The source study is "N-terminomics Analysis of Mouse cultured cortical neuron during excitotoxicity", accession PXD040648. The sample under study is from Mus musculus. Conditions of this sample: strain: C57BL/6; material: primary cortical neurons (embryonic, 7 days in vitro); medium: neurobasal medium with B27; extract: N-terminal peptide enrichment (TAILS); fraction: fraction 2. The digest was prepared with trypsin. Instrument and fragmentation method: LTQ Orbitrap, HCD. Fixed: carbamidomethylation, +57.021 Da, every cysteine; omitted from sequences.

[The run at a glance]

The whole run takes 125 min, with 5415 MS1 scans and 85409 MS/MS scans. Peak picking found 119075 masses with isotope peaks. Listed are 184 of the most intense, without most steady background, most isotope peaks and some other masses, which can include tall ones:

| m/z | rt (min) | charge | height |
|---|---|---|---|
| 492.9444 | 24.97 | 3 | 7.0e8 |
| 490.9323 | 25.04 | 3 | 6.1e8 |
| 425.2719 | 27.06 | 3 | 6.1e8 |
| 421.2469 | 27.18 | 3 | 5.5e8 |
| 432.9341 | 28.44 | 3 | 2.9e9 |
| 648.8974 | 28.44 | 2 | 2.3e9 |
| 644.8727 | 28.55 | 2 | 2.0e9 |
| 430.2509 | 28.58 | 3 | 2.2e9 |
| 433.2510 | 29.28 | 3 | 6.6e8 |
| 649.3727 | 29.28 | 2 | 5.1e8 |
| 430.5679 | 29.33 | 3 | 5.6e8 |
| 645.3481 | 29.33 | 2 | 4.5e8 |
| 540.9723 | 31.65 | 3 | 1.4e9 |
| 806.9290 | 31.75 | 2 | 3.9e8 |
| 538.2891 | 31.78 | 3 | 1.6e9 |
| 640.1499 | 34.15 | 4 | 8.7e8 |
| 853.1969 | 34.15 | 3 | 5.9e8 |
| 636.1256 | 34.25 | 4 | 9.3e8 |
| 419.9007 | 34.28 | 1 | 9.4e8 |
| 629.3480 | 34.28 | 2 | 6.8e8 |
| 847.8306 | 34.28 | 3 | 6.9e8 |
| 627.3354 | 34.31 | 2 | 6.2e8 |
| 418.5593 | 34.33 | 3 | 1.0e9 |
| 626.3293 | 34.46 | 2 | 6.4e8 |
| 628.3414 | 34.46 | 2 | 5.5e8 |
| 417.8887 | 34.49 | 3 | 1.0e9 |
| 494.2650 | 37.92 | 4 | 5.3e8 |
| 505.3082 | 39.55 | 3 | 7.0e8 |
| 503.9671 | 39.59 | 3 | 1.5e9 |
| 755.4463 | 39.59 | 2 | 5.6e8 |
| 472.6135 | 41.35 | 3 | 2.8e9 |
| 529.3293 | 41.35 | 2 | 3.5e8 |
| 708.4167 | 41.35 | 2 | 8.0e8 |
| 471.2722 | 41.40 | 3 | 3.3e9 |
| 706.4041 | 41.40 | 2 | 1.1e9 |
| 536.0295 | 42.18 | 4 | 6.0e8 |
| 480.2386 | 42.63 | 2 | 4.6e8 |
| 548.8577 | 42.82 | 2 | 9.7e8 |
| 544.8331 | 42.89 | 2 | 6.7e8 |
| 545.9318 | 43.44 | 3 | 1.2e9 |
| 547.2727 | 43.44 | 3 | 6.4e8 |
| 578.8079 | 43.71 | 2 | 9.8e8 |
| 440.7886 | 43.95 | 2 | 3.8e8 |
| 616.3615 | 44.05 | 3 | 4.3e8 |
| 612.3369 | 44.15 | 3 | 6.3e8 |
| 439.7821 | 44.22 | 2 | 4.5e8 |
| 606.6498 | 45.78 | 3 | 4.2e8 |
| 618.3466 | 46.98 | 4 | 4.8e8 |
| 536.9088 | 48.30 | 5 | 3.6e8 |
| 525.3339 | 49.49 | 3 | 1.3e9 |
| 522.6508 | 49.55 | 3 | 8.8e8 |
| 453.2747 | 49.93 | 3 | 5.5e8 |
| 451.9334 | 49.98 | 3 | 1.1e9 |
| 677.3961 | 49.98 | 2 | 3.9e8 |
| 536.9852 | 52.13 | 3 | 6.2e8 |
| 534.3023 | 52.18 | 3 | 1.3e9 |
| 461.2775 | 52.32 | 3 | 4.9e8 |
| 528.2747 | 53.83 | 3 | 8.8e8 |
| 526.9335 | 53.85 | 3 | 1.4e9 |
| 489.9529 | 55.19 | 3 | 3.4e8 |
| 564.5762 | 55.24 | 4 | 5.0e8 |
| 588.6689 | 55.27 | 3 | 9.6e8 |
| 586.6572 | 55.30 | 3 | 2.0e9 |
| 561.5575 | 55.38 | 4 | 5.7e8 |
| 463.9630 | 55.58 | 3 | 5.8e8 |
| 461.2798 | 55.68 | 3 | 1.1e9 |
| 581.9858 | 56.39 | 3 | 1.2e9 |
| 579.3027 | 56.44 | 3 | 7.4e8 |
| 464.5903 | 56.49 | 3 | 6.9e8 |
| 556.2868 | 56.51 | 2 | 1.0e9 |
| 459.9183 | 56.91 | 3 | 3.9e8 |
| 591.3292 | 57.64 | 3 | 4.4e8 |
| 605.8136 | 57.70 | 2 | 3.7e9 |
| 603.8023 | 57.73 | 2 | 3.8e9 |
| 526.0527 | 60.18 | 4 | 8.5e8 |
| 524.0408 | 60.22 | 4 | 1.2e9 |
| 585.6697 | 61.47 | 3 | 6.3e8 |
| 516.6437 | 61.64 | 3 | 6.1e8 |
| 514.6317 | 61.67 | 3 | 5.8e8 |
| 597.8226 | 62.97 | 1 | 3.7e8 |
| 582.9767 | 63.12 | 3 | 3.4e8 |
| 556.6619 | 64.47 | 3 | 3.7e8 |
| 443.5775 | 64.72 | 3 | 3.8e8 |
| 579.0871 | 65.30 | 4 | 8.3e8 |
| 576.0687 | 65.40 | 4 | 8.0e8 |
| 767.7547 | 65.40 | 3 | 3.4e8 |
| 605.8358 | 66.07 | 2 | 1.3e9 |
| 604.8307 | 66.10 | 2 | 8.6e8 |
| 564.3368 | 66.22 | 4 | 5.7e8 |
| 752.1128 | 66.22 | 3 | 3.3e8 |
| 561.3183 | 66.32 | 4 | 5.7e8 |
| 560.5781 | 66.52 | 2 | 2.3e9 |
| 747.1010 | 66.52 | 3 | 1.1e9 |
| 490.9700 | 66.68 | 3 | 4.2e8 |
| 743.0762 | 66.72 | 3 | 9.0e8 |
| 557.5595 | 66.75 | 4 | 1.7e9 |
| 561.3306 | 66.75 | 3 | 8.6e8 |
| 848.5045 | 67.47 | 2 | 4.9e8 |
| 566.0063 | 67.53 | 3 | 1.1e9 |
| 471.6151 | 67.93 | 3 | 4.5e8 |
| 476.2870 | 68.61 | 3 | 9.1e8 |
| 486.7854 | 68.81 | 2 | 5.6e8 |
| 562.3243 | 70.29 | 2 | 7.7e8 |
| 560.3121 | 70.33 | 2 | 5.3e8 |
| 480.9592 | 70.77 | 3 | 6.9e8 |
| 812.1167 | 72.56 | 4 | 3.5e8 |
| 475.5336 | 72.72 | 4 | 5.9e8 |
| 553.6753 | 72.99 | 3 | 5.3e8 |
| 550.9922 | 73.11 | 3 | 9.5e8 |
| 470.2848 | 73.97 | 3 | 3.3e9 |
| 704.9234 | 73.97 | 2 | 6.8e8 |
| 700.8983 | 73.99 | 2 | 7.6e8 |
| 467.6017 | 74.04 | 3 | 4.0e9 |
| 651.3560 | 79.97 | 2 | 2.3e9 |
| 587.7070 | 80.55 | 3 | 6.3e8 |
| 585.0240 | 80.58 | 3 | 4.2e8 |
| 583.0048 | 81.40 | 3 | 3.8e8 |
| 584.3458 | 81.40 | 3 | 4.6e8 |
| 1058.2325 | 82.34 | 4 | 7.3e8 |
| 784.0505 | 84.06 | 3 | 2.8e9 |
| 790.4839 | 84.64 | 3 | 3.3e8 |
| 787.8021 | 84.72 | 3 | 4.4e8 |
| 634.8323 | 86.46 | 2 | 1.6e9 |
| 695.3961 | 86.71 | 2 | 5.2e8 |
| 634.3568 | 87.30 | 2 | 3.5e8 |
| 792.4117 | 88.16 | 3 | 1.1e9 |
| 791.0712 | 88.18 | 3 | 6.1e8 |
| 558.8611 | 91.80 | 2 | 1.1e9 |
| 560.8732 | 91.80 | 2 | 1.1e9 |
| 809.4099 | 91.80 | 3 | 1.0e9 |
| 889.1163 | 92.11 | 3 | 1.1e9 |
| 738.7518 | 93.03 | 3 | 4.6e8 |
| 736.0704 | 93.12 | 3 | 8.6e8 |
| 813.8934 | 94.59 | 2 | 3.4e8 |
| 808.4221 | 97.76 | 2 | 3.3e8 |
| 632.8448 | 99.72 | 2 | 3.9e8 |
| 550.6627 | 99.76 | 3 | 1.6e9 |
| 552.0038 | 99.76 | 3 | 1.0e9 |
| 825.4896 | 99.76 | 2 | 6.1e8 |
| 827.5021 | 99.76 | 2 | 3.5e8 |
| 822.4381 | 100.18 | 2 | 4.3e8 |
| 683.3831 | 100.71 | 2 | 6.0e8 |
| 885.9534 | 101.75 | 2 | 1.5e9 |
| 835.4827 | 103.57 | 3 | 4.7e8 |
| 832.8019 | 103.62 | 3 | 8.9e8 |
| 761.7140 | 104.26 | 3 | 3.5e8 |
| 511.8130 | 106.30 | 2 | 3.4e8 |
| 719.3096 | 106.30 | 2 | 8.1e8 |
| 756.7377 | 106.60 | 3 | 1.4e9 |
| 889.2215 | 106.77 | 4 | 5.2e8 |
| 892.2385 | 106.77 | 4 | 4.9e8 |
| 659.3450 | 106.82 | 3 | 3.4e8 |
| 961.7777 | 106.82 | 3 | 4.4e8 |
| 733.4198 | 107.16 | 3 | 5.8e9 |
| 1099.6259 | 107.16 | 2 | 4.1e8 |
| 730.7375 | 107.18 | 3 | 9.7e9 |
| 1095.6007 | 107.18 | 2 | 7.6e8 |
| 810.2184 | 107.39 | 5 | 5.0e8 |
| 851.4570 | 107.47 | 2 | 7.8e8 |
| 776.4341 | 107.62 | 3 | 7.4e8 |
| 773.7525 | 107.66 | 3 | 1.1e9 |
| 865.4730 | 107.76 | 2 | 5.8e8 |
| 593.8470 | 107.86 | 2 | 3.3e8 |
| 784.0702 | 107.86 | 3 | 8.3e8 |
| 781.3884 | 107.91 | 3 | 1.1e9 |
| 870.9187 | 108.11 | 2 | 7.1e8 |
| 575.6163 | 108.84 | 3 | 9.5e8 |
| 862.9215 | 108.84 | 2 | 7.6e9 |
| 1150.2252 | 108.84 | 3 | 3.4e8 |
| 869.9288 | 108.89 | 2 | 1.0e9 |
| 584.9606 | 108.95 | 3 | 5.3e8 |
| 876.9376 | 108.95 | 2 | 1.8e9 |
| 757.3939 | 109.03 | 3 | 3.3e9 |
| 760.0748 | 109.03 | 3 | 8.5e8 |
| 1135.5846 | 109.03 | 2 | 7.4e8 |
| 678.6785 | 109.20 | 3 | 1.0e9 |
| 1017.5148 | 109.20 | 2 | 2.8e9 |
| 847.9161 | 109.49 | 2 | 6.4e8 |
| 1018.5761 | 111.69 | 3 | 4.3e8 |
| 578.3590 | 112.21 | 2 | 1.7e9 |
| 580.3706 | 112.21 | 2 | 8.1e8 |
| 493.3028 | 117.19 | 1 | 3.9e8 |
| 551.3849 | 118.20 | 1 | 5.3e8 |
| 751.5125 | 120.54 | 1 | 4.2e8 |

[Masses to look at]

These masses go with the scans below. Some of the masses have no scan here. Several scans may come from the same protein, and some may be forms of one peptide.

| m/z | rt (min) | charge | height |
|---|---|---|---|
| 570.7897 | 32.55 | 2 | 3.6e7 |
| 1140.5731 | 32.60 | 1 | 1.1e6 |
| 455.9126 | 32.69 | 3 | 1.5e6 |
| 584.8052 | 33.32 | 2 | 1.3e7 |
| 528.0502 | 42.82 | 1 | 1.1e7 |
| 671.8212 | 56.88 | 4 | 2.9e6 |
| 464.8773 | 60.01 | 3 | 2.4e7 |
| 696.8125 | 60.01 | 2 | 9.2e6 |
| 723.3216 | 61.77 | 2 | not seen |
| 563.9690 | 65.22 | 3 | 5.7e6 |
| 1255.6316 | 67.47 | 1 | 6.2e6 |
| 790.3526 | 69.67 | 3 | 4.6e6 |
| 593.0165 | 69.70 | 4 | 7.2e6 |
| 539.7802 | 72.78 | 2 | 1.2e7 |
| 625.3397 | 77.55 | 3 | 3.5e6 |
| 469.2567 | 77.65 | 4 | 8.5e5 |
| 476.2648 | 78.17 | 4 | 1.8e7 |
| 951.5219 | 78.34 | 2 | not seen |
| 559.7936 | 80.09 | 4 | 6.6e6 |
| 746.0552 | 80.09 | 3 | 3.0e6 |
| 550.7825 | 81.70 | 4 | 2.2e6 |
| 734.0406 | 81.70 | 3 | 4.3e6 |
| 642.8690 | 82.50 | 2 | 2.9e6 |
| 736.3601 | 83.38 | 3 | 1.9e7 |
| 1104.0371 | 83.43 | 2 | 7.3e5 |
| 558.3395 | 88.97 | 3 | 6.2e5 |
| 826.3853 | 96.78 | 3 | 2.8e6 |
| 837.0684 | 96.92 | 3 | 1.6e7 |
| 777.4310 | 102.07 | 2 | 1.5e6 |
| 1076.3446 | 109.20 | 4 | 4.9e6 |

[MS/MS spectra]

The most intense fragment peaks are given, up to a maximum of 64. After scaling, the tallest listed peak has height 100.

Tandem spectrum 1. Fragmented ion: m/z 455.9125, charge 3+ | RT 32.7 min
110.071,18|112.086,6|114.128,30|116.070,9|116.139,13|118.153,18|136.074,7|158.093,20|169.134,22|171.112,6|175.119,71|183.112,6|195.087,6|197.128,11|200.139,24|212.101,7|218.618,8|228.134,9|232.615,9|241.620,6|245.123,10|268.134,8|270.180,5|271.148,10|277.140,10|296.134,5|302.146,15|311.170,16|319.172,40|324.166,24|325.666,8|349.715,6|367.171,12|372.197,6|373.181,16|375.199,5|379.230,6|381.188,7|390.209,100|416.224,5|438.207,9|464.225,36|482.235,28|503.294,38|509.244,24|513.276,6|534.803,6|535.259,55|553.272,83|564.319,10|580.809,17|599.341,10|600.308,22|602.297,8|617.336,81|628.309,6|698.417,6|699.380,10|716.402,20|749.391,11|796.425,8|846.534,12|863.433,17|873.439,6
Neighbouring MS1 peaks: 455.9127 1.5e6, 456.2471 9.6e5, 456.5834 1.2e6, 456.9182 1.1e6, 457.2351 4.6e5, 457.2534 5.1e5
Best hit: (me2)-SAHGTAPVNIAGSR, highly likely
Protein: Serine/arginine repetitive matrix protein 2 (Srrm2, Q8BTI8)
Annotation: 110.071 -> immonium H, 112.086 -> immonium R-NH3, 116.070 -> b1, 158.093 -> y1-NH3, 169.134 -> int. PV-CO, 175.119 -> y1, 195.087 -> int. HG, 197.128 -> int. PV, 200.139 -> int. NI-CO, 228.134 -> int. NI, 232.615 -> b5-H2O^2, 241.620 -> b5^2, 245.123 -> y2-NH3, 268.134 -> b6-H2O^2, 277.140 -> b6^2, 296.134 -> int. HGT, 302.146 -> y3-NH3, 311.170 -> int. PVN, 319.172 -> y3, 324.166 -> b3, 325.666 -> b7^2, 367.171 -> int. AHGT, 372.197 -> y4-H2O, 373.181 -> y4-NH3, 375.199 -> b8^2, 381.188 -> b4, 390.209 -> y4, 464.225 -> b5-H2O, 482.235 -> b5, 503.294 -> y5, 513.276 -> y11-NH3^2, 535.259 -> b6-H2O, 553.272 -> b6, 600.308 -> y6-NH3, 617.336 -> y6, 699.380 -> y7-NH3, 716.402 -> y7, 749.391 -> b8, 796.425 -> y8-NH3, 863.433 -> b9

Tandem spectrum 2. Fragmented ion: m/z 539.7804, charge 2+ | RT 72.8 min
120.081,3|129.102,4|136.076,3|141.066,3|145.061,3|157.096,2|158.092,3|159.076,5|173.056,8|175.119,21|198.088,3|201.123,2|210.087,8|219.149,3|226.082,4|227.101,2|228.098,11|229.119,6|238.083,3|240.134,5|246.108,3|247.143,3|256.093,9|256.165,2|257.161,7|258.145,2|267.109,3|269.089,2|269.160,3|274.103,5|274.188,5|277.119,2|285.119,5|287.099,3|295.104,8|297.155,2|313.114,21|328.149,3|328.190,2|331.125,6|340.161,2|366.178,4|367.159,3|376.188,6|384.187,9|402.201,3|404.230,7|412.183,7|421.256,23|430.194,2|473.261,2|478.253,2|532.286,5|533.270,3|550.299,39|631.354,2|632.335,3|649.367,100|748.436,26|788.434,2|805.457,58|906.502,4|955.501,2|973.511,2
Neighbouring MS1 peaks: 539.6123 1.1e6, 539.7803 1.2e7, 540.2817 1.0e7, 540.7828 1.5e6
Best hit: DGTGVVEFVR, almost certain
Protein: Serine/arginine-rich splicing factor 1 (Srsf1, Q6PDM2)
Annotation: 120.081 -> immonium F, 129.102 -> int. GV-CO, 141.066 -> int. GT-H2O, 145.061 -> a2, 157.096 -> int. GV, 158.092 -> y1-NH3, 159.076 -> int. GT, 173.056 -> b2, 175.119 -> y1, 201.123 -> int. VE-CO, 219.149 -> int. FV-CO, 229.119 -> int. VE, 240.134 -> int. TGV-H2O, 246.108 -> a3, 247.143 -> int. FV, 256.093 -> b3-H2O, 256.165 -> int. GVV, 257.161 -> y2-NH3, 258.145 -> int. TGV, 274.103 -> b3, 274.188 -> y2, 277.119 -> int. EF, 313.114 -> b4-H2O, 331.125 -> b4, 376.188 -> int. VEF, 402.201 -> a5, 404.230 -> y3-NH3, 412.183 -> b5-H2O, 421.256 -> y3, 430.194 -> b5, 473.261 -> y9-H2O^2, 532.286 -> y4-H2O, 533.270 -> y4-NH3, 550.299 -> y4, 631.354 -> y5-H2O, 632.335 -> y5-NH3, 649.367 -> y5, 748.436 -> y6, 788.434 -> y7-NH3, 805.457 -> y7, 906.502 -> y8

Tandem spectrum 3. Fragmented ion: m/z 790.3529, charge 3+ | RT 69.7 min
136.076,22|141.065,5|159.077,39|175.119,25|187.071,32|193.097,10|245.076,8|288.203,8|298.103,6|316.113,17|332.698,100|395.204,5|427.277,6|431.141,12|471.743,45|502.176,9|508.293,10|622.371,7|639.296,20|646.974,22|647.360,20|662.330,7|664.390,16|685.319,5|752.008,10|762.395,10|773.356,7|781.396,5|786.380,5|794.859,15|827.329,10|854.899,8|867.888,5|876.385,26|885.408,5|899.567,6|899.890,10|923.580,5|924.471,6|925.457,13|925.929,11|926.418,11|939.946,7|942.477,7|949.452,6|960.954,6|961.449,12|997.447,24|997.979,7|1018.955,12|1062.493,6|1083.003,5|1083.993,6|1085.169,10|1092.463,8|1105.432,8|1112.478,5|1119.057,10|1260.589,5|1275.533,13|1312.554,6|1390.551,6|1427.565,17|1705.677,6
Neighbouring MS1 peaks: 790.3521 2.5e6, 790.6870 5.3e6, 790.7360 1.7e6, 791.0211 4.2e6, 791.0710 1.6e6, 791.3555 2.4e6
Best hit: DAEDAVYGRDGYDYDGYRLR, almost certain
Protein: Serine/arginine-rich splicing factor 1 (Srsf1, Q6PDM2)
Annotation: 136.076 -> immonium Y, 159.077 -> a2, 175.119 -> y1, 187.071 -> b2, 245.076 -> int. ED, 288.203 -> y2, 298.103 -> b3-H2O, 316.113 -> b3, 332.698 -> y5^2, 427.277 -> y3-NH3, 431.141 -> b4, 471.743 -> y7^2, 502.176 -> b5, 639.296 -> y10^2, 647.360 -> y5-NH3, 664.390 -> y5, 685.319 -> y17^3, 752.008 -> y19^3, 762.395 -> y6-NH3, 794.859 -> y13-NH3^2, 876.385 -> y14-NH3^2, 924.471 -> y7-H2O, 925.457 -> y7-NH3, 925.929 -> y15-NH3^2, 942.477 -> y7, 960.954 -> y16-H2O^2, 961.449 -> y16-NH3^2, 1018.955 -> y17-NH3^2, 1092.463 -> b10, 1312.554 -> b12, 1427.565 -> b13, 1705.677 -> b15

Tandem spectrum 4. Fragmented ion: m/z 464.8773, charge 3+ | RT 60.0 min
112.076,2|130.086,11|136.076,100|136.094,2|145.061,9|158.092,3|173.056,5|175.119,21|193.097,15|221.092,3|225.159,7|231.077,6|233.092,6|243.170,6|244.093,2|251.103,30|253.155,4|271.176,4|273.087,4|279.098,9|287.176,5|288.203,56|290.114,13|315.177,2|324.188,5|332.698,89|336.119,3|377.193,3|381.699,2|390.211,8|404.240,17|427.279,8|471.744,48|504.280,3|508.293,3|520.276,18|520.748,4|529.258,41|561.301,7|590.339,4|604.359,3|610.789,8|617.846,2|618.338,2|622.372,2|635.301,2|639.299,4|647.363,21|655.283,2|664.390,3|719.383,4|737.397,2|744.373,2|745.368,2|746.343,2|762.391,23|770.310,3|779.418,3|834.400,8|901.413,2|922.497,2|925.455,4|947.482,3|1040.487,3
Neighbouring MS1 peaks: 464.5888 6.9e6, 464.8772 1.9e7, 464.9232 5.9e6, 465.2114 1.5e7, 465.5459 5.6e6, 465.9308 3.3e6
Against scan 3, this peptide measures about 976.43 Da lighter. The peaks in common include that scan's y1, y2, y5, y5^2, y7^2 and y10^2. Moved by the same mass: that scan's b12 to 336.119 (b3 here).
Best hit: DGYDYDGYRLR, almost certain
Protein: Serine/arginine-rich splicing factor 1 (Srsf1, Q6PDM2)
Annotation: 136.076 -> immonium Y, 136.094 -> y2-NH3^2, 145.061 -> a2, 158.092 -> y1-NH3, 173.056 -> b2, 175.119 -> y1, 193.097 -> int. GY-CO, 221.092 -> int. GY, 251.103 -> int. YD-CO, 271.176 -> y2-NH3, 279.098 -> int. YD, 288.203 -> y2, 324.188 -> y5-NH3^2, 332.698 -> y5^2, 336.119 -> b3, 377.193 -> int. GYR, 381.699 -> y6-NH3^2, 390.211 -> y6^2, 427.279 -> y3-NH3, 471.744 -> y7^2, 520.748 -> y8-NH3^2, 529.258 -> y8^2, 590.339 -> y4-NH3, 610.789 -> y9^2, 639.299 -> y10^2, 647.363 -> y5-NH3, 664.390 -> y5, 762.391 -> y6-NH3, 779.418 -> y6, 925.455 -> y7-NH3, 1040.487 -> y8-NH3

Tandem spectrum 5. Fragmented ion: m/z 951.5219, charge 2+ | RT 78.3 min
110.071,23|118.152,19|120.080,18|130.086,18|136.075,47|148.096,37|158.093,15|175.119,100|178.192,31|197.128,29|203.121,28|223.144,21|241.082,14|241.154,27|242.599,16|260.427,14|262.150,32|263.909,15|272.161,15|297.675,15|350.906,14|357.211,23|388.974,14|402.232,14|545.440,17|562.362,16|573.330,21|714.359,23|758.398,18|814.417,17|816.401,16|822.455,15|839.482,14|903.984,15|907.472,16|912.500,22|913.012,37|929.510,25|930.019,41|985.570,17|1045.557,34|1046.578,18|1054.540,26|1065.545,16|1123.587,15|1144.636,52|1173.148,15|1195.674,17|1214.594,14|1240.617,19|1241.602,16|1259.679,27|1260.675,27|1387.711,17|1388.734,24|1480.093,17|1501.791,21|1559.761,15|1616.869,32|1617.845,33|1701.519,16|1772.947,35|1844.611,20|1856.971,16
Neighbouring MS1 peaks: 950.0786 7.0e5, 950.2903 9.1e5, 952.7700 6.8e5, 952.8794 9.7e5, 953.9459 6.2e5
Best hit: (me2)-TK(me2)DIEDVFYK(me2)YGAIR, about even
Protein: Serine/arginine-rich splicing factor 1 (Srsf1, Q6PDM2), if the peptide is right
Annotation: 120.080 -> immonium F, 130.086 -> b1, 136.075 -> immonium Y, 158.093 -> y1-NH3, 175.119 -> y1, 758.398 -> b6, 1144.636 -> y9, 1259.679 -> y10, 1260.675 -> y10+i, 1388.734 -> y11, 1501.791 -> y12, 1772.947 -> y14

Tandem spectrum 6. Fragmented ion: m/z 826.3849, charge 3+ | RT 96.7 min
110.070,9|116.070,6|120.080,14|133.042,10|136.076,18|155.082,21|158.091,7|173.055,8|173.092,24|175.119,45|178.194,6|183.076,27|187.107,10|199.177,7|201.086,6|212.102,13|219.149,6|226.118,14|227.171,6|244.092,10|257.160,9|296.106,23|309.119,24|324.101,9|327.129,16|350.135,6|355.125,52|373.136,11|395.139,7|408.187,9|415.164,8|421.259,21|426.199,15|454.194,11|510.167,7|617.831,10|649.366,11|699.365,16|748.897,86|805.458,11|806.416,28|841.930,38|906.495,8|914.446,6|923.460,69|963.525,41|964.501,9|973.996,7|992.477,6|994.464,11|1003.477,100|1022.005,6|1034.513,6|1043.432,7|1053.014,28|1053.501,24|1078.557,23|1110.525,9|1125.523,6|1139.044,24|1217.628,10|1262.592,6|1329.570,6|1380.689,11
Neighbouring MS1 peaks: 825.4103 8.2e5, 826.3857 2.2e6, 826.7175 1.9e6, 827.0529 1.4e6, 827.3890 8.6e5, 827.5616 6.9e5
Against scan 2, the neutral mass is about 1398.59 Da heavier. Recurring here: that scan's y1, y3, y5 and y7.
Best hit: EAGDVCYADVYRDGTGVVEFVR, almost certain
Protein: Serine/arginine-rich splicing factor 1 (Srsf1, Q6PDM2)
Annotation: 120.080 -> immonium F, 133.042 -> immonium C(cam), 136.076 -> immonium Y, 158.091 -> y1-NH3, 173.055 -> int. GD, 173.092 -> a2, 175.119 -> y1, 183.076 -> b2-H2O, 201.086 -> b2, 244.092 -> int. AGD, 257.160 -> y2-NH3, 296.106 -> int. CY-CO, 324.101 -> int. CY, 350.135 -> int. YAD, 355.125 -> b4-H2O, 373.136 -> b4, 395.139 -> int. CYA, 421.259 -> y3, 454.194 -> b5-H2O, 510.167 -> int. CYAD, 617.831 -> y11^2, 649.366 -> y5, 699.365 -> y12^2, 748.897 -> y13^2, 805.458 -> y7, 806.416 -> y14^2, 841.930 -> y15^2, 923.460 -> y16^2, 963.525 -> y9, 994.464 -> y17-H2O^2, 1003.477 -> y17^2, 1053.014 -> y18^2, 1078.557 -> y10, 1110.525 -> y19^2, 1139.044 -> y20^2, 1217.628 -> y11-NH3, 1380.689 -> y12-NH3

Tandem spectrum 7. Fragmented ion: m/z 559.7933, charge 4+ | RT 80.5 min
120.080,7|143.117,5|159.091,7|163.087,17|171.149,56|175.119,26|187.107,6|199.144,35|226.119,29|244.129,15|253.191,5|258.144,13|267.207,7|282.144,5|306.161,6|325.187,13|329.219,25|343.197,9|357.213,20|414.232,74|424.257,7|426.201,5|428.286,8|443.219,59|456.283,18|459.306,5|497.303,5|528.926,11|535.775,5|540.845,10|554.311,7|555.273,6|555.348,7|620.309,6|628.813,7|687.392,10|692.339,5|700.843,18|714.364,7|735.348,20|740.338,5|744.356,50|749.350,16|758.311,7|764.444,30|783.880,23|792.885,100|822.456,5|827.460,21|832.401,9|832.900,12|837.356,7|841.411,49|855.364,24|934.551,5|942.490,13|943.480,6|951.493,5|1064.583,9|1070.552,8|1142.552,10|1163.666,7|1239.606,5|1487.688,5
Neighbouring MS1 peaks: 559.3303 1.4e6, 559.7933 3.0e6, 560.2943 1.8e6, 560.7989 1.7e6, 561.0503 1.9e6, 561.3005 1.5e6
Best hit: VVVSGLPPSGSWQDLK(me2)DHMR, highly likely
Protein: Serine/arginine-rich splicing factor 1 (Srsf1, Q6PDM2)
Annotation: 159.091 -> immonium W, 171.149 -> a2, 175.119 -> y1, 187.107 -> int. VS, 199.144 -> b2, 226.119 -> int. VSG-H2O, 244.129 -> int. VSG, 258.144 -> int. SGL, 282.144 -> int. PPS, 306.161 -> y2, 343.197 -> int. VVSG, 357.213 -> int. VSGL, 414.232 -> y6^2, 424.257 -> b5-H2O, 426.201 -> int. PPSGS, 443.219 -> y3, 528.926 -> y13^3, 535.775 -> y8^2, 555.348 -> b6, 620.309 -> y9-NH3^2, 628.813 -> y9^2, 700.843 -> y11^2, 714.364 -> y5, 735.348 -> y12-H2O^2, 744.356 -> y12^2, 783.880 -> y13-H2O^2, 792.885 -> y13^2, 827.460 -> y6, 832.401 -> y14-H2O^2, 832.900 -> y14-NH3^2, 841.411 -> y14^2, 942.490 -> y7, 1070.552 -> y8, 1239.606 -> y9-NH3

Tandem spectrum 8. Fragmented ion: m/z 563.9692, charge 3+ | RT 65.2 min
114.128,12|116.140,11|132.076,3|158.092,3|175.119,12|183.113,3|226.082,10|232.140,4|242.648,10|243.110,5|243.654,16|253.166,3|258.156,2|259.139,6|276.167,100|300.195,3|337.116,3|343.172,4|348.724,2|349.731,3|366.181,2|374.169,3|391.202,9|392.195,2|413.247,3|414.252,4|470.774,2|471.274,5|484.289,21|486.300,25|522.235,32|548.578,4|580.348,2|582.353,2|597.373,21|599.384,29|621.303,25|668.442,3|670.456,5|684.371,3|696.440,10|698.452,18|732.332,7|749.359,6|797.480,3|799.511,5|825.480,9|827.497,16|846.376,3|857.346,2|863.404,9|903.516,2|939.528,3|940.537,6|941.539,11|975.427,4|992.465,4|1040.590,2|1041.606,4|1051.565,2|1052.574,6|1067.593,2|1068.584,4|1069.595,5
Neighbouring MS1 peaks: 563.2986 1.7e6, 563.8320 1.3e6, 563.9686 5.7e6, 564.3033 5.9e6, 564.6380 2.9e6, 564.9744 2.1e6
Best hit: AARK(me2)QLMNEVMNTR, less likely
Protein: Cilia- and flagella-associated protein 53 (Cfap53, Q9D439), if the peptide is right
Annotation: 158.092 -> y1-NH3, 175.119 -> y1, 258.156 -> y2-H2O, 259.139 -> y2-NH3, 276.167 -> y2, 348.724 -> b6^2, 366.181 -> y6-H2O^2, 414.252 -> b7^2, 471.274 -> b8^2, 696.440 -> b6, 732.332 -> y6-NH3, 749.359 -> y6, 827.497 -> b7, 846.376 -> y7-NH3, 863.404 -> y7, 941.539 -> b8, 1052.574 -> b9-H2O

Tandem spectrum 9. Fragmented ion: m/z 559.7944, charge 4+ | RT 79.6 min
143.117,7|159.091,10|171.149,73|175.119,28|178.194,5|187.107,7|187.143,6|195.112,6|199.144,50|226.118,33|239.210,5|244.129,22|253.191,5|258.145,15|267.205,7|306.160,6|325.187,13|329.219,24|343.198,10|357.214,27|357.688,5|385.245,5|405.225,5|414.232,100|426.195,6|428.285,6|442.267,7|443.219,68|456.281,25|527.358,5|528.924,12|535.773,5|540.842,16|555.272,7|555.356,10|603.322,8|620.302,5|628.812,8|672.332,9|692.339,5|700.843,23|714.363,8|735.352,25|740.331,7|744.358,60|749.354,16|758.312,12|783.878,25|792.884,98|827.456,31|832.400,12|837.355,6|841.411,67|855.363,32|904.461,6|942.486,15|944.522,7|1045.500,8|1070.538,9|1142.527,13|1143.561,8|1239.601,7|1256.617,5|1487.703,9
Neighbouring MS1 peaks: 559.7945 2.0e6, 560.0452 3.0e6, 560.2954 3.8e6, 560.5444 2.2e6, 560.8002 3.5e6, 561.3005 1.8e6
The same precursor as scan 7. Recurring here: that scan's y8, y8^2, y9^2, y11^2, y12^2, y13^2, y13^3 and y14^2.
Best hit: VVVSGLPPSGSWQDLK(me2)DHMR, highly likely
Protein: Serine/arginine-rich splicing factor 1 (Srsf1, Q6PDM2)
Annotation: 159.091 -> immonium W, 171.149 -> a2, 175.119 -> y1, 187.107 -> int. VS, 195.112 -> int. PP, 199.144 -> b2, 226.118 -> int. VSG-H2O, 244.129 -> int. VSG, 258.145 -> int. SGL, 306.160 -> y2, 343.198 -> int. VVSG, 357.214 -> int. VSGL, 357.688 -> y5^2, 385.245 -> b4, 405.225 -> y6-H2O^2, 414.232 -> y6^2, 426.195 -> y3-NH3, 442.267 -> b5, 443.219 -> y3, 527.358 -> a6, 528.924 -> y13^3, 535.773 -> y8^2, 555.356 -> b6, 620.302 -> y9-NH3^2, 628.812 -> y9^2, 672.332 -> y10^2, 700.843 -> y11^2, 735.352 -> y12-H2O^2, 744.358 -> y12^2, 783.878 -> y13-H2O^2, 792.884 -> y13^2, 827.456 -> y6, 832.400 -> y14-H2O^2, 841.411 -> y14^2, 942.486 -> y7, 1070.538 -> y8, 1239.601 -> y9-NH3, 1256.617 -> y9, 1487.703 -> y12

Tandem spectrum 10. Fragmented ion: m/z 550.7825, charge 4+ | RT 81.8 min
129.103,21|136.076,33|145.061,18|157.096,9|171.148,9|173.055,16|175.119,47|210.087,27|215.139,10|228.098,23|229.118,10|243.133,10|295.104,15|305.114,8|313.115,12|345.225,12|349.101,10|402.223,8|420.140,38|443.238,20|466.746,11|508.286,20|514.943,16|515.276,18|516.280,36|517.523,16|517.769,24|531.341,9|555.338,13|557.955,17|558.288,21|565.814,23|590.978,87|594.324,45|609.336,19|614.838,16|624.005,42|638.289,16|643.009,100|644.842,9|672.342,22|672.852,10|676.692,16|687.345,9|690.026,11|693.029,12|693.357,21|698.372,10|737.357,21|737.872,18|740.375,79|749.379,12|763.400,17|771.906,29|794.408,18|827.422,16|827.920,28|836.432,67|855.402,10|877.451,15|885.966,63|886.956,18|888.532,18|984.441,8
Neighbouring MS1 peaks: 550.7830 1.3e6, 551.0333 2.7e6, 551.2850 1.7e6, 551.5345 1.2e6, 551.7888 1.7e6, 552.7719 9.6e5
Best hit: DGTGVVEFVR(me)K(me)EDMTYAVR, about even; or DGTGVVEFVRK(me)E(me)DMTYAVR, less likely
Protein: Serine/arginine-rich splicing factor 1 (Srsf1, Q6PDM2), if the peptide is right
Annotation under the best match: 129.103 -> int. GV-CO, 136.076 -> immonium Y, 145.061 -> a2, 157.096 -> int. GV, 173.055 -> b2, 175.119 -> y1, 229.118 -> int. VE, 313.115 -> b4-H2O, 345.225 -> y3, 508.286 -> y4, 514.943 -> y12^3, 515.276 -> y12^3+i, 557.955 -> y13^3, 558.288 -> y13^3+i, 590.978 -> y14^3, 609.336 -> y5, 624.005 -> y15^3, 643.009 -> y16^3, 676.692 -> y17^3, 698.372 -> y11^2, 740.375 -> y6, 763.400 -> y12-NH3^2, 771.906 -> y12^2, 827.422 -> y13-H2O^2, 827.920 -> y13-NH3^2, 836.432 -> y13^2, 855.402 -> y7, 877.451 -> y14-NH3^2, 885.966 -> y14^2, 984.441 -> y8

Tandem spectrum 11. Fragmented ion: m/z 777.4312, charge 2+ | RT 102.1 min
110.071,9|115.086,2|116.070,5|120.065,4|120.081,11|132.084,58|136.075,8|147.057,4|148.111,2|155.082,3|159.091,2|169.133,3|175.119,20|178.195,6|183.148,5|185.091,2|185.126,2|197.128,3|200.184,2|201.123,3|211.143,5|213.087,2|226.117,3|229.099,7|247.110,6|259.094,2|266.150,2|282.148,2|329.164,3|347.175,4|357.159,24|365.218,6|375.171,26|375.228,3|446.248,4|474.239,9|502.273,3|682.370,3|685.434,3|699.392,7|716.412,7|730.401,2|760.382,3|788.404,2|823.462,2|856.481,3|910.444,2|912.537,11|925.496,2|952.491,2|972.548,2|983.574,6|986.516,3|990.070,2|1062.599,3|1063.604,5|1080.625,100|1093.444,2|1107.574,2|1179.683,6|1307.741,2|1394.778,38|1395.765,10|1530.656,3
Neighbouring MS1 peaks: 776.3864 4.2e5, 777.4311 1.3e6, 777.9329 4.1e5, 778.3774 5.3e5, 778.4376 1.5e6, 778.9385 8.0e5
Best hit: (me2)-MSQVPAPVPLMSLR, highly likely
Protein: Serine/arginine repetitive matrix protein 2 (Srrm2, Q8BTI8)
Annotation: 132.084 -> a1, 169.133 -> int. VP-CO, 175.119 -> y1, 183.148 -> int. PL-CO, 197.128 -> int. VP, 201.123 -> int. SL, 211.143 -> int. PL, 229.099 -> b2-H2O, 247.110 -> b2, 266.150 -> int. PAP, 347.175 -> a3, 357.159 -> b3-H2O, 365.218 -> int. VPAP, 375.171 -> b3, 375.228 -> y3, 474.239 -> b4, 699.392 -> y6-NH3, 716.412 -> y6, 912.537 -> y8, 983.574 -> y9, 1062.599 -> y10-H2O, 1063.604 -> y10-NH3, 1080.625 -> y10, 1179.683 -> y11, 1307.741 -> y12, 1394.778 -> y13

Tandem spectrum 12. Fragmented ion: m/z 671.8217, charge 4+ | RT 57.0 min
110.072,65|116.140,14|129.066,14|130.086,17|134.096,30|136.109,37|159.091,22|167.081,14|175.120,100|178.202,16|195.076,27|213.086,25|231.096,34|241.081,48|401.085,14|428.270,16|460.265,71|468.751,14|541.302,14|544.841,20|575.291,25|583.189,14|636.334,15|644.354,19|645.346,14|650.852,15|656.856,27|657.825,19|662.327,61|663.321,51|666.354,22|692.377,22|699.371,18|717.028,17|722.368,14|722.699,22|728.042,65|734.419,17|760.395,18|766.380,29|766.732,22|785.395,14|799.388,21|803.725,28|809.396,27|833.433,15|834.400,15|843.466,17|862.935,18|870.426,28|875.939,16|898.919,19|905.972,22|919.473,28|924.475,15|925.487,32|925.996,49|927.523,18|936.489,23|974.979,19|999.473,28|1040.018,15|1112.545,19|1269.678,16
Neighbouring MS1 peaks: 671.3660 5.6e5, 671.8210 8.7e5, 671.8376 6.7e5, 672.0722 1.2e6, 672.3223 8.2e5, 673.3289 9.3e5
Best hit: EEEDGQWK(me2)EEQK(me2)LEAHSDWVR, highly likely
Protein: Protein SEC13 homolog (Sec13, Q9D1M0)
Annotation: 110.072 -> immonium H, 159.091 -> immonium W, 175.120 -> y1, 231.096 -> a2, 241.081 -> b2-H2O, 460.265 -> y3, 575.291 -> y4, 662.327 -> y5, 666.354 -> y15^3, 728.042 -> y17^3, 766.380 -> y18^3, 799.388 -> y6, 809.396 -> y19^3, 834.400 -> b13-H2O^2, 870.426 -> y7, 898.919 -> b14-H2O^2, 905.972 -> y14^2, 999.473 -> y8, 1112.545 -> y9

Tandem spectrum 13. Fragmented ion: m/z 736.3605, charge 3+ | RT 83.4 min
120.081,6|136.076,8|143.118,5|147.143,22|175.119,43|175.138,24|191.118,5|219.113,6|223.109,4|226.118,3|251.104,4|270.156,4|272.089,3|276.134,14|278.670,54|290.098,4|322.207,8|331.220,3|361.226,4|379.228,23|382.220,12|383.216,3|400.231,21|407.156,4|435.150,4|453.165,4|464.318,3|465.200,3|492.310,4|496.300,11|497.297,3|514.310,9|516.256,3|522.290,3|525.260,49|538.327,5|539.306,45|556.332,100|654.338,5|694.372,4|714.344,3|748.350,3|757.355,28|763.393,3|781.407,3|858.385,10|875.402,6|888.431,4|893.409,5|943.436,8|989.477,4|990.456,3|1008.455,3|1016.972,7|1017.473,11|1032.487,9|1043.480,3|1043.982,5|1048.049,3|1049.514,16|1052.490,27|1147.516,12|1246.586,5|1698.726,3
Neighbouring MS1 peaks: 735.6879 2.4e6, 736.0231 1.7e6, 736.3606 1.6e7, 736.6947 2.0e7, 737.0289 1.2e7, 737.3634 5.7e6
Best hit: (me2+4)-AAFGISDSYVDGSSFDPQRR, highly likely
Protein: Serine/arginine repetitive matrix protein 2 (Srrm2, Q8BTI8)
Annotation: 120.081 -> immonium F, 136.076 -> immonium Y, 147.143 -> a2, 175.119 -> y1, 175.138 -> b2, 191.118 -> int. AF-CO, 219.113 -> int. AF, 223.109 -> int. SY-CO, 226.118 -> int. PQ, 251.104 -> int. SY, 270.156 -> y4-NH3^2, 272.089 -> int. SDS-H2O, 276.134 -> int. AFG, 278.670 -> y4^2, 290.098 -> int. SDS, 322.207 -> b3, 331.220 -> y2, 379.228 -> b4, 382.220 -> int. PQR, 453.165 -> int. SDSY, 464.318 -> a5, 465.200 -> int. DSYV, 492.310 -> b5, 516.256 -> y9-H2O^2, 525.260 -> y9^2, 539.306 -> y4-NH3, 556.332 -> y4, 654.338 -> y5-NH3, 694.372 -> b7, 748.350 -> y13-H2O^2, 757.355 -> y13^2, 763.393 -> b8-H2O, 781.407 -> b8, 858.385 -> y15^2, 888.431 -> y7-NH3, 943.436 -> y17^2, 1016.972 -> b19^2, 1017.473 -> b19^2+i, 1032.487 -> y9-NH3, 1043.480 -> y19-H2O^2, 1043.982 -> y19-NH3^2, 1049.514 -> y9, 1052.490 -> y19^2, 1147.516 -> y10-NH3, 1246.586 -> y11-NH3, 1698.726 -> y15-NH3

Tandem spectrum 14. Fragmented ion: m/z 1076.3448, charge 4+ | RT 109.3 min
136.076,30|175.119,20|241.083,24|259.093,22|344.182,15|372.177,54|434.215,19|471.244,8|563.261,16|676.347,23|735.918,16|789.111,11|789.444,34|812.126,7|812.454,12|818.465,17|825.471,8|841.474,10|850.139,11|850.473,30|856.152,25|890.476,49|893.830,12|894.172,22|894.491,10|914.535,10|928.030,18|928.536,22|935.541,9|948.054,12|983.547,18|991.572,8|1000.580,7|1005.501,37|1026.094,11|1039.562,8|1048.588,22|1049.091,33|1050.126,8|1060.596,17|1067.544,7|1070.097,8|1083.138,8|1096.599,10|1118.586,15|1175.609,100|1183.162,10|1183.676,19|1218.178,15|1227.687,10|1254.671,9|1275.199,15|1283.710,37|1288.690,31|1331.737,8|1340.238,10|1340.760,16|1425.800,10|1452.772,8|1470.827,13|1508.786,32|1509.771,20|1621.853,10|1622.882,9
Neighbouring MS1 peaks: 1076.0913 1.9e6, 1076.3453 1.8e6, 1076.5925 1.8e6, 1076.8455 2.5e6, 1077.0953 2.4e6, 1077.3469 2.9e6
Best hit: (me2)-SELVPEPRPK(me2)PAVPM(ox)K(me2)PVSINSNLLGYIGIDTIIEQMR, about even
Protein: Neuronal-specific septin-3 (Septin3, Q9Z1S5), if the peptide is right
Annotation: 136.076 -> immonium Y, 175.119 -> y1, 434.215 -> y3, 563.261 -> y4, 676.347 -> y5, 789.444 -> y6, 890.476 -> y7, 894.491 -> b24^3, 1005.501 -> y8, 1118.586 -> y9, 1175.609 -> y10, 1227.687 -> b22^2, 1288.690 -> y11, 1340.760 -> b12-NH3, 1508.786 -> y13, 1621.853 -> y14

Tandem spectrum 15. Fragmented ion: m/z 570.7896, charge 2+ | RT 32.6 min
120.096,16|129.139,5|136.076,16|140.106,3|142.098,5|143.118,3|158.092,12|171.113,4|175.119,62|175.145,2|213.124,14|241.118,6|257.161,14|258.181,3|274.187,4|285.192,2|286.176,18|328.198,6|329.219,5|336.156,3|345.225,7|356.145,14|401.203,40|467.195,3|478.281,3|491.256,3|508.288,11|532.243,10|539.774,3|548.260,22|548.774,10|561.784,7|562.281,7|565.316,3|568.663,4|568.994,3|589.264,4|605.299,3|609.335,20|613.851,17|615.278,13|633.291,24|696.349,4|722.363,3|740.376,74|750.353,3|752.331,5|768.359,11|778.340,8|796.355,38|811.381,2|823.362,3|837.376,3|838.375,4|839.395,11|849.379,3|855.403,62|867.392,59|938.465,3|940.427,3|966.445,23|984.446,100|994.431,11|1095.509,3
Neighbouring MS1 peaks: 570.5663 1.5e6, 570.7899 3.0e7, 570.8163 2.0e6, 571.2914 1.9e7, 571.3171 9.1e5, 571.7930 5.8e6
Best hit: (me2)-KEDMTYAVR, highly likely
Protein: Serine/arginine-rich splicing factor 1 (Srsf1, Q6PDM2)
Annotation: 129.139 -> a1, 136.076 -> immonium Y, 143.118 -> int. AV-CO, 158.092 -> y1-NH3, 171.113 -> int. AV, 175.119 -> y1, 257.161 -> y2-NH3, 258.181 -> a2, 274.187 -> y2, 286.176 -> b2, 328.198 -> y3-NH3, 336.156 -> int. TYA, 345.225 -> y3, 401.203 -> b3, 467.195 -> int. MTYA, 508.288 -> y4, 532.243 -> b4, 561.784 -> prec-H2O^2, 562.281 -> prec-NH3^2, 605.299 -> a5, 609.335 -> y5, 615.278 -> b5-H2O, 633.291 -> b5, 722.363 -> y6-H2O, 740.376 -> y6, 768.359 -> a6, 778.340 -> b6-H2O, 796.355 -> b6, 838.375 -> y7-NH3, 839.395 -> a7, 849.379 -> b7-H2O, 855.403 -> y7, 867.392 -> b7, 984.446 -> y8

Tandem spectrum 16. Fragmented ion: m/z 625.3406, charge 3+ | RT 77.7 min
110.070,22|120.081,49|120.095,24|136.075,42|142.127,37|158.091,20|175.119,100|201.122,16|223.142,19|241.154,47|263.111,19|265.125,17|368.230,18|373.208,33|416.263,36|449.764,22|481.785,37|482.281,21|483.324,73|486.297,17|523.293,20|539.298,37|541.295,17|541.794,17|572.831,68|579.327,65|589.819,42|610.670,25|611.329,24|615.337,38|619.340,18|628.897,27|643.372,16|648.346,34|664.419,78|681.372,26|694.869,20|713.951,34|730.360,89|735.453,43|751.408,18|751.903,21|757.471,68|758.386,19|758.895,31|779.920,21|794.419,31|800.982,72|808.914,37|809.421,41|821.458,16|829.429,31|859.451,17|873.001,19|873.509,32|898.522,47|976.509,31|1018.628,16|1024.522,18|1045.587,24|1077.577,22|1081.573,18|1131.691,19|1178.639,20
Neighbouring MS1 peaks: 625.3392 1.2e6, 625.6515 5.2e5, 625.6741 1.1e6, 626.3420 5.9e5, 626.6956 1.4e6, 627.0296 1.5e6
Best hit: TK(me2)DIEDVFYK(me2)YGAIR, highly likely
Protein: Serine/arginine-rich splicing factor 1 (Srsf1, Q6PDM2)
Annotation: 120.081 -> immonium F, 136.075 -> immonium Y, 158.091 -> y1-NH3, 175.119 -> y1, 241.154 -> b2-NH3, 368.230 -> y6^2, 373.208 -> b3, 416.263 -> y4, 449.764 -> y7^2, 486.297 -> b4, 523.293 -> y8^2, 572.831 -> y9^2, 579.327 -> y5, 615.337 -> b5, 619.340 -> prec-H2O^3, 648.346 -> b10^2, 694.869 -> y11^2, 730.360 -> b6, 735.453 -> y6, 751.408 -> y12^2, 751.903 -> y12^2+i, 758.386 -> b12^2, 758.895 -> b12^2+i, 808.914 -> y13^2, 809.421 -> y13^2+i, 829.429 -> b7, 898.522 -> y7, 976.509 -> b8, 1045.587 -> y8

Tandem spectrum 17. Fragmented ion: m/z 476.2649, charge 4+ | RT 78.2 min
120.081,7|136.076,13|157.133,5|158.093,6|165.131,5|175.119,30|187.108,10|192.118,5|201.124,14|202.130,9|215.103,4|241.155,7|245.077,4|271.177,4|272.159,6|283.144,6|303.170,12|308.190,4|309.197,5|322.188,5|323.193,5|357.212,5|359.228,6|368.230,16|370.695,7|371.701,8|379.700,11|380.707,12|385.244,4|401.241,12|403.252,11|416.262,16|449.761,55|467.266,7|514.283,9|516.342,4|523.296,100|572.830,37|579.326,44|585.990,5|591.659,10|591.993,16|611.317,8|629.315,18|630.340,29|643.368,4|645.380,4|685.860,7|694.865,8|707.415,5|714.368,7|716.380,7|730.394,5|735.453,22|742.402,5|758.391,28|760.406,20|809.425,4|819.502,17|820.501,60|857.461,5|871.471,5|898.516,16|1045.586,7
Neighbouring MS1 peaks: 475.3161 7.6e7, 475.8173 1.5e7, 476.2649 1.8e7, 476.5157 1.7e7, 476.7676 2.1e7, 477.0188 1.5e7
Relative to scan 16, the neutral mass is about 28.03 Da heavier. Recurring here: scan 16's y6, y6^2, y7, y7^2, y8, y8^2, y9^2 and y11^2. Moved by the same mass: scan 16's b3 to 401.241, b5 to 643.368, b6 to 758.391, b7 to 857.461.
Best hit: (me2)-TK(me2)DIEDVFYK(me2)YGAIR, highly likely
Protein: Serine/arginine-rich splicing factor 1 (Srsf1, Q6PDM2)
Annotation: 120.081 -> immonium F, 136.076 -> immonium Y, 158.093 -> y1-NH3, 175.119 -> y1, 187.108 -> int. DV-CO, 192.118 -> b3-H2O^2, 201.124 -> b3^2, 215.103 -> int. DV, 245.077 -> int. ED, 271.177 -> y2-NH3, 272.159 -> int. K(me2)D, 322.188 -> b5^2, 368.230 -> y6^2, 370.695 -> b6-H2O^2, 379.700 -> b6^2, 385.244 -> int. K(me2)DI, 401.241 -> b3, 416.262 -> y4, 449.761 -> y7^2, 467.266 -> int. FYK(me2), 523.296 -> y8^2, 572.830 -> y9^2, 579.326 -> y5, 591.659 -> y14^3, 591.993 -> y14^3+i, 630.340 -> y10^2, 643.368 -> b5, 685.860 -> y11-H2O^2, 694.865 -> y11^2, 730.394 -> a6, 735.453 -> y6, 742.402 -> y12-H2O^2, 758.391 -> b6, 857.461 -> b7, 898.516 -> y7, 1045.586 -> y8

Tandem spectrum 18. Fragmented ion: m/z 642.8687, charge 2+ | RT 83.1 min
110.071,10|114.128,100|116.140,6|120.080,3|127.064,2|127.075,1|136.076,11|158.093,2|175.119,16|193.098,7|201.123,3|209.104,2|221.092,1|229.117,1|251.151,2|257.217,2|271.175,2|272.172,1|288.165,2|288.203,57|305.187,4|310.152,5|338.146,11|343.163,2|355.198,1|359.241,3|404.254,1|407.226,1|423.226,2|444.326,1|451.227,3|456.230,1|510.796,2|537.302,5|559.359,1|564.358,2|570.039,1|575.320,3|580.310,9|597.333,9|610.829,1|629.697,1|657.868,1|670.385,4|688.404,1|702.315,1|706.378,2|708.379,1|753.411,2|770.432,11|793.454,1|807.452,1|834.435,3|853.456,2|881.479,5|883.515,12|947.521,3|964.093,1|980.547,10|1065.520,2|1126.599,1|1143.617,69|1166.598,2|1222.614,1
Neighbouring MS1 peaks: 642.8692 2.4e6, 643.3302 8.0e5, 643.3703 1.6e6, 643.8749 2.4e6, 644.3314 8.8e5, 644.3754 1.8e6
Best hit: (me2)-IYVGNLPPDIR, highly likely
Protein: Serine/arginine-rich splicing factor 1 (Srsf1, Q6PDM2)
Annotation: 114.128 -> a1, 136.076 -> immonium Y, 158.093 -> y1-NH3, 175.119 -> y1, 201.123 -> int. DI-CO, 229.117 -> int. DI, 271.175 -> y2-NH3, 288.203 -> y2, 305.187 -> b2, 404.254 -> b3, 423.226 -> int. LPPD, 575.320 -> b5, 580.310 -> y5-NH3, 597.333 -> y5, 688.404 -> b6, 881.479 -> y8, 980.547 -> y9, 1126.599 -> y10-NH3, 1143.617 -> y10

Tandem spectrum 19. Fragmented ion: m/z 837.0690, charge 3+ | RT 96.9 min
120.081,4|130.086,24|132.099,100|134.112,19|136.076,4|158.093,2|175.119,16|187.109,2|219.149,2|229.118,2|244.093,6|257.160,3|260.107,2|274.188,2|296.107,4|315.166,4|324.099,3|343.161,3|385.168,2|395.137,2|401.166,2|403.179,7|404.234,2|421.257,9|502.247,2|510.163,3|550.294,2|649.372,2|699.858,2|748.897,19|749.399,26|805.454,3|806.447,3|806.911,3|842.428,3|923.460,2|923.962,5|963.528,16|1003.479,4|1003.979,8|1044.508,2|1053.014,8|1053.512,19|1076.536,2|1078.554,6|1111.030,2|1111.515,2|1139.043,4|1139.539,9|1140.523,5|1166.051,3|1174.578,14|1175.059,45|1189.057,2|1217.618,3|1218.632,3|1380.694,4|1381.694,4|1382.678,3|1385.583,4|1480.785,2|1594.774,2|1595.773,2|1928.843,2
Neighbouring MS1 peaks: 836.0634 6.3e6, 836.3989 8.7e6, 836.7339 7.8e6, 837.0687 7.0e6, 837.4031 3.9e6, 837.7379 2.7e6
Compared with scan 6, this peptide measures about 32.05 Da heavier. The peaks in common include that scan's y7, y9, y10, y13^2, y16^2, y17^2, y18^2 and y20^2.
Best hit: (me2+4)-EAGDVCYADVYRDGTGVVEFVR, highly likely
Protein: Serine/arginine-rich splicing factor 1 (Srsf1, Q6PDM2)
Annotation: 120.081 -> immonium F, 134.112 -> a1, 136.076 -> immonium Y, 158.093 -> y1-NH3, 175.119 -> y1, 244.093 -> int. AGD, 257.160 -> y2-NH3, 274.188 -> y2, 315.166 -> int. GTGV, 343.161 -> int. AGDV, 395.137 -> int. CYA, 404.234 -> y3-NH3, 421.257 -> y3, 510.163 -> int. CYAD, 550.294 -> y4, 649.372 -> y5, 748.897 -> y13^2, 749.399 -> y13^2+i, 805.454 -> y7, 923.460 -> y16^2, 923.962 -> y16^2+i, 963.528 -> y9, 1003.479 -> y17^2, 1003.979 -> y17^2+i, 1044.508 -> y18-NH3^2, 1053.014 -> y18^2, 1053.512 -> y18^2+i, 1078.554 -> y10, 1139.043 -> y20^2, 1139.539 -> y20^2+i, 1166.051 -> y21-NH3^2, 1217.618 -> y11-NH3, 1218.632 -> y11-NH3+i, 1380.694 -> y12-NH3, 1381.694 -> y12-NH3+i, 1594.774 -> y14-NH3, 1595.773 -> y14-NH3+i

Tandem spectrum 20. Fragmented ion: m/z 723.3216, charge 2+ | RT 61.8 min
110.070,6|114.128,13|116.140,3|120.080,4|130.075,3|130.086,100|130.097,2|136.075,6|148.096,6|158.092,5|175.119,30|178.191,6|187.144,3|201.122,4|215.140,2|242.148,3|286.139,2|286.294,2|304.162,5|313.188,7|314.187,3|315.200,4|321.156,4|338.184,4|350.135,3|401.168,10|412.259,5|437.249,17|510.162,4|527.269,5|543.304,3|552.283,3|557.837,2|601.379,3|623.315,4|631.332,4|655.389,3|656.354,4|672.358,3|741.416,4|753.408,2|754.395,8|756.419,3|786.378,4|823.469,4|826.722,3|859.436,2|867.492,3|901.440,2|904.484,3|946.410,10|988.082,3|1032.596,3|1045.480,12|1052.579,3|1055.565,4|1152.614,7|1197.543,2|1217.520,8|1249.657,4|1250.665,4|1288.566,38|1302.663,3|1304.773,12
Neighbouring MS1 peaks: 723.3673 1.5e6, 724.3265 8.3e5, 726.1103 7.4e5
Best hit: (me2)-EAGDVCYADVYR, highly likely
Protein: Serine/arginine-rich splicing factor 1 (Srsf1, Q6PDM2)
Annotation: 130.086 -> a1, 136.075 -> immonium Y, 158.092 -> y1-NH3, 175.119 -> y1, 201.122 -> a2, 286.139 -> b3, 321.156 -> y2-NH3, 338.184 -> y2, 350.135 -> int. YAD, 401.168 -> b4, 437.249 -> y3, 510.162 -> int. CYAD, 552.283 -> y4, 623.315 -> y5, 786.378 -> y6, 946.410 -> y7, 1045.480 -> y8, 1217.520 -> y10, 1288.566 -> y11

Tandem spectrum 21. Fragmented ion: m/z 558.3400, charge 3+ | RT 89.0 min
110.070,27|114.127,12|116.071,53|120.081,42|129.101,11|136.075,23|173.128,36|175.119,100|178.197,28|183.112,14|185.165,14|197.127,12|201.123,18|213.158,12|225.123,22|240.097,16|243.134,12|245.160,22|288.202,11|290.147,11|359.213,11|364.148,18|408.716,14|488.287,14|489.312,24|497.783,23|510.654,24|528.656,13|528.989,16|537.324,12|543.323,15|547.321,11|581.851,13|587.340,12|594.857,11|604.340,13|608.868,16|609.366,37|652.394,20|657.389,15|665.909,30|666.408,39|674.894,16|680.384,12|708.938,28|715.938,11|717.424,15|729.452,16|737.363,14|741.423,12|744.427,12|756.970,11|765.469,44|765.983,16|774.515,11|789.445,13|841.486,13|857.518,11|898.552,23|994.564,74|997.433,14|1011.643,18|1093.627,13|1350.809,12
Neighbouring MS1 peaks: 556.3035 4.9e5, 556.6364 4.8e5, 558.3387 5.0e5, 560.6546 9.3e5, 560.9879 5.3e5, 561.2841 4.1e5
Best hit: (me2)-DLLSK(me2)MLVIDASK(me2)R, highly likely
Protein: Mitogen-activated protein kinase 8 (Mapk8, Q91Y86)
Annotation: 116.071 -> a1, 175.119 -> y1, 245.160 -> y4^2, 359.213 -> y6^2, 488.287 -> int. LSK(me2)M, 489.312 -> y4, 510.654 -> y13^3, 604.340 -> y5, 608.868 -> y10^2, 652.394 -> y11^2, 708.938 -> y12^2, 717.424 -> y6, 741.423 -> b13-NH3^2, 744.427 -> b6, 756.970 -> y13-NH3^2, 765.469 -> y13^2, 857.518 -> b7

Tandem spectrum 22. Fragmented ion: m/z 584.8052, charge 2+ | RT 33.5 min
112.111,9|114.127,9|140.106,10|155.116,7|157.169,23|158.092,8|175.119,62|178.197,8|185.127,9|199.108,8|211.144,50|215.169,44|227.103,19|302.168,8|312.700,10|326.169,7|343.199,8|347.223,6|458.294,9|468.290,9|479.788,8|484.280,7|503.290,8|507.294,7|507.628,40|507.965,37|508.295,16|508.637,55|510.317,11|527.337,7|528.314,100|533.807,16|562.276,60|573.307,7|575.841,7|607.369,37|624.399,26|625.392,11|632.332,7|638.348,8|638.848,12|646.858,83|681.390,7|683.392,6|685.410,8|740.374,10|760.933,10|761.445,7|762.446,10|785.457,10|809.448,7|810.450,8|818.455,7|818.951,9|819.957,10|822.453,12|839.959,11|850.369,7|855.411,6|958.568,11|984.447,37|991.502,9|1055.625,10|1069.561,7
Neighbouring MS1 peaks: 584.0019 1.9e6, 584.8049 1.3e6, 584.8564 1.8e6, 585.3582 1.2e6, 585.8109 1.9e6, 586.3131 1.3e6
Best hit: (me2)-K(me2)EDMTYAVR, about even
Protein: Serine/arginine-rich splicing factor 1 (Srsf1, Q6PDM2), if the peptide is right
Annotation: 157.169 -> a1, 158.092 -> y1-NH3, 175.119 -> y1, 508.295 -> y4, 740.374 -> y6, 855.411 -> y7, 984.447 -> y8

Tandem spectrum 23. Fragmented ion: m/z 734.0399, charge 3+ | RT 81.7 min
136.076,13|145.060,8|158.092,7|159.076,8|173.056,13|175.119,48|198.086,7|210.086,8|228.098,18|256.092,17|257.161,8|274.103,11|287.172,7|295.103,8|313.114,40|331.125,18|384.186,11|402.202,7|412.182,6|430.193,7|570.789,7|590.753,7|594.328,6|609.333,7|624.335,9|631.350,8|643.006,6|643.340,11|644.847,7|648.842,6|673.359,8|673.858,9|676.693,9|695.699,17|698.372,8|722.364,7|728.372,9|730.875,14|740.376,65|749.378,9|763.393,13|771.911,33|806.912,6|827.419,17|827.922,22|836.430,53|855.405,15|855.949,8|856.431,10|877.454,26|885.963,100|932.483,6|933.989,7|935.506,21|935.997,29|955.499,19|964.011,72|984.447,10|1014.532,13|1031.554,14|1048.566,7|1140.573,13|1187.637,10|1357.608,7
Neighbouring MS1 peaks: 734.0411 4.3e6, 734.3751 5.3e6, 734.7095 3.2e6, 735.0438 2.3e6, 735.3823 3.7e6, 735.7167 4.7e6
Compared with scan 15, the neutral mass is about 1059.53 Da heavier. The peaks in common include that scan's y1, y5, y6, y7 and y8.
Best hit: DGTGVVEFVRK(me2)EDMTYAVR, highly likely
Protein: Serine/arginine-rich splicing factor 1 (Srsf1, Q6PDM2)
Annotation: 136.076 -> immonium Y, 145.060 -> a2, 158.092 -> y1-NH3, 159.076 -> int. GT, 173.056 -> b2, 175.119 -> y1, 256.092 -> b3-H2O, 257.161 -> y2-NH3, 274.103 -> b3, 313.114 -> b4-H2O, 331.125 -> b4, 402.202 -> a5, 412.182 -> b5-H2O, 430.193 -> b5, 570.789 -> y9^2, 609.333 -> y5, 643.006 -> y16^3, 643.340 -> y16^3+i, 648.842 -> y10^2, 673.359 -> b12^2, 673.858 -> b12^2+i, 676.693 -> y17^3, 695.699 -> y18^3, 698.372 -> y11^2, 722.364 -> y6-H2O, 728.372 -> prec-NH3^3, 730.875 -> b13^2, 740.376 -> y6, 763.393 -> y12-NH3^2, 771.911 -> y12^2, 827.419 -> y13-H2O^2, 827.922 -> y13-NH3^2, 836.430 -> y13^2, 855.405 -> y7, 877.454 -> y14-NH3^2, 885.963 -> y14^2, 935.506 -> y15^2, 955.499 -> y16-NH3^2, 964.011 -> y16^2, 984.447 -> y8, 1014.532 -> y17^2, 1140.573 -> y9

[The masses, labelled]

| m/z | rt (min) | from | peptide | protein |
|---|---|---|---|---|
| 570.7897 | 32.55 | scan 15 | (me2)-KEDMTYAVR | Srsf1 |
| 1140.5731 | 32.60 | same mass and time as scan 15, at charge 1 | (me2)-KEDMTYAVR | Srsf1 |
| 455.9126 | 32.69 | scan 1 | (me2)-SAHGTAPVNIAGSR | Srrm2 |
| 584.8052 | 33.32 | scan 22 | (me2)-K(me2)EDMTYAVR (only a guess) | Srsf1, if the peptide is right |
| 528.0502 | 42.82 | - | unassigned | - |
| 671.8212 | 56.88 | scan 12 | EEEDGQWK(me2)EEQK(me2)LEAHSDWVR | Sec13 |
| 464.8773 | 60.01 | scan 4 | DGYDYDGYRLR | Srsf1 |
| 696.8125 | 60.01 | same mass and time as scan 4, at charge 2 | DGYDYDGYRLR | Srsf1 |
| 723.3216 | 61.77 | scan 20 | (me2)-EAGDVCYADVYR | Srsf1 |
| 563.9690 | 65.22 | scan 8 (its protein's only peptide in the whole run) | AARK(me2)QLMNEVMNTR (only a guess) | Cfap53, if the peptide is right (rests on one peptide) |
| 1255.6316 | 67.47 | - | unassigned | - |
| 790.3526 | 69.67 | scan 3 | DAEDAVYGRDGYDYDGYRLR | Srsf1 |
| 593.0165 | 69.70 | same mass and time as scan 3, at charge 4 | DAEDAVYGRDGYDYDGYRLR | Srsf1 |
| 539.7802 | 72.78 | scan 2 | DGTGVVEFVR | Srsf1 |
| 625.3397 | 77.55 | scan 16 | TK(me2)DIEDVFYK(me2)YGAIR | Srsf1 |
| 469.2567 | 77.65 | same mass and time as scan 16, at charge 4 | TK(me2)DIEDVFYK(me2)YGAIR | Srsf1 |
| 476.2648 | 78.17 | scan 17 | (me2)-TK(me2)DIEDVFYK(me2)YGAIR | Srsf1 |
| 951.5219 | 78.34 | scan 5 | (me2)-TK(me2)DIEDVFYK(me2)YGAIR (only a guess) | Srsf1, if the peptide is right |
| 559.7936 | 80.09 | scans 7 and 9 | VVVSGLPPSGSWQDLK(me2)DHMR | Srsf1 |
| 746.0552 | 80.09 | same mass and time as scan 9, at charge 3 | VVVSGLPPSGSWQDLK(me2)DHMR | Srsf1 |
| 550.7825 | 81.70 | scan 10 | DGTGVVEFVR(me)K(me)EDMTYAVR (uncertain) | Srsf1, if the peptide is right |
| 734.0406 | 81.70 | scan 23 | DGTGVVEFVRK(me2)EDMTYAVR | Srsf1 |
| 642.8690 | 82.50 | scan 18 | (me2)-IYVGNLPPDIR | Srsf1 |
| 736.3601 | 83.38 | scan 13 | (me2+4)-AAFGISDSYVDGSSFDPQRR | Srrm2 |
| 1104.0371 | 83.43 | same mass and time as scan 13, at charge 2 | (me2+4)-AAFGISDSYVDGSSFDPQRR | Srrm2 |
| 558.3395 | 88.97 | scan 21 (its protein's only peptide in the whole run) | (me2)-DLLSK(me2)MLVIDASK(me2)R | Mapk8 (rests on one peptide) |
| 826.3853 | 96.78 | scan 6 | EAGDVCYADVYRDGTGVVEFVR | Srsf1 |
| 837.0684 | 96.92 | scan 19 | (me2+4)-EAGDVCYADVYRDGTGVVEFVR | Srsf1 |
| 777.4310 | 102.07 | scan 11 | (me2)-MSQVPAPVPLMSLR | Srrm2 |
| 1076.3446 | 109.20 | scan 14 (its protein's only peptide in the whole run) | (me2)-SELVPEPRPK(me2)PAVPM(ox)K(me2)PVSINSNLLGYIGIDTIIEQMR (only a guess) | Septin3, if the peptide is right (rests on one peptide) |

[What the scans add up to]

- Scans 1, 11 and 13: 3 peptides of Serine/arginine repetitive matrix protein 2 (Srrm2, Q8BTI8). These scans cover residues 137-156, 2160-2173 and 2296-2309 of its 2703 residues.
- Scans 2, 3, 4, 6, 7, 9, 15, 16, 17, 18, 19, 20 and 23: 10 peptides of Serine/arginine-rich splicing factor 1 (Srsf1, Q6PDM2). These scans cover residues 18-43, 66-85 and 123-173 of its 248 residues. Scans 5, 10 and 22 may belong here too.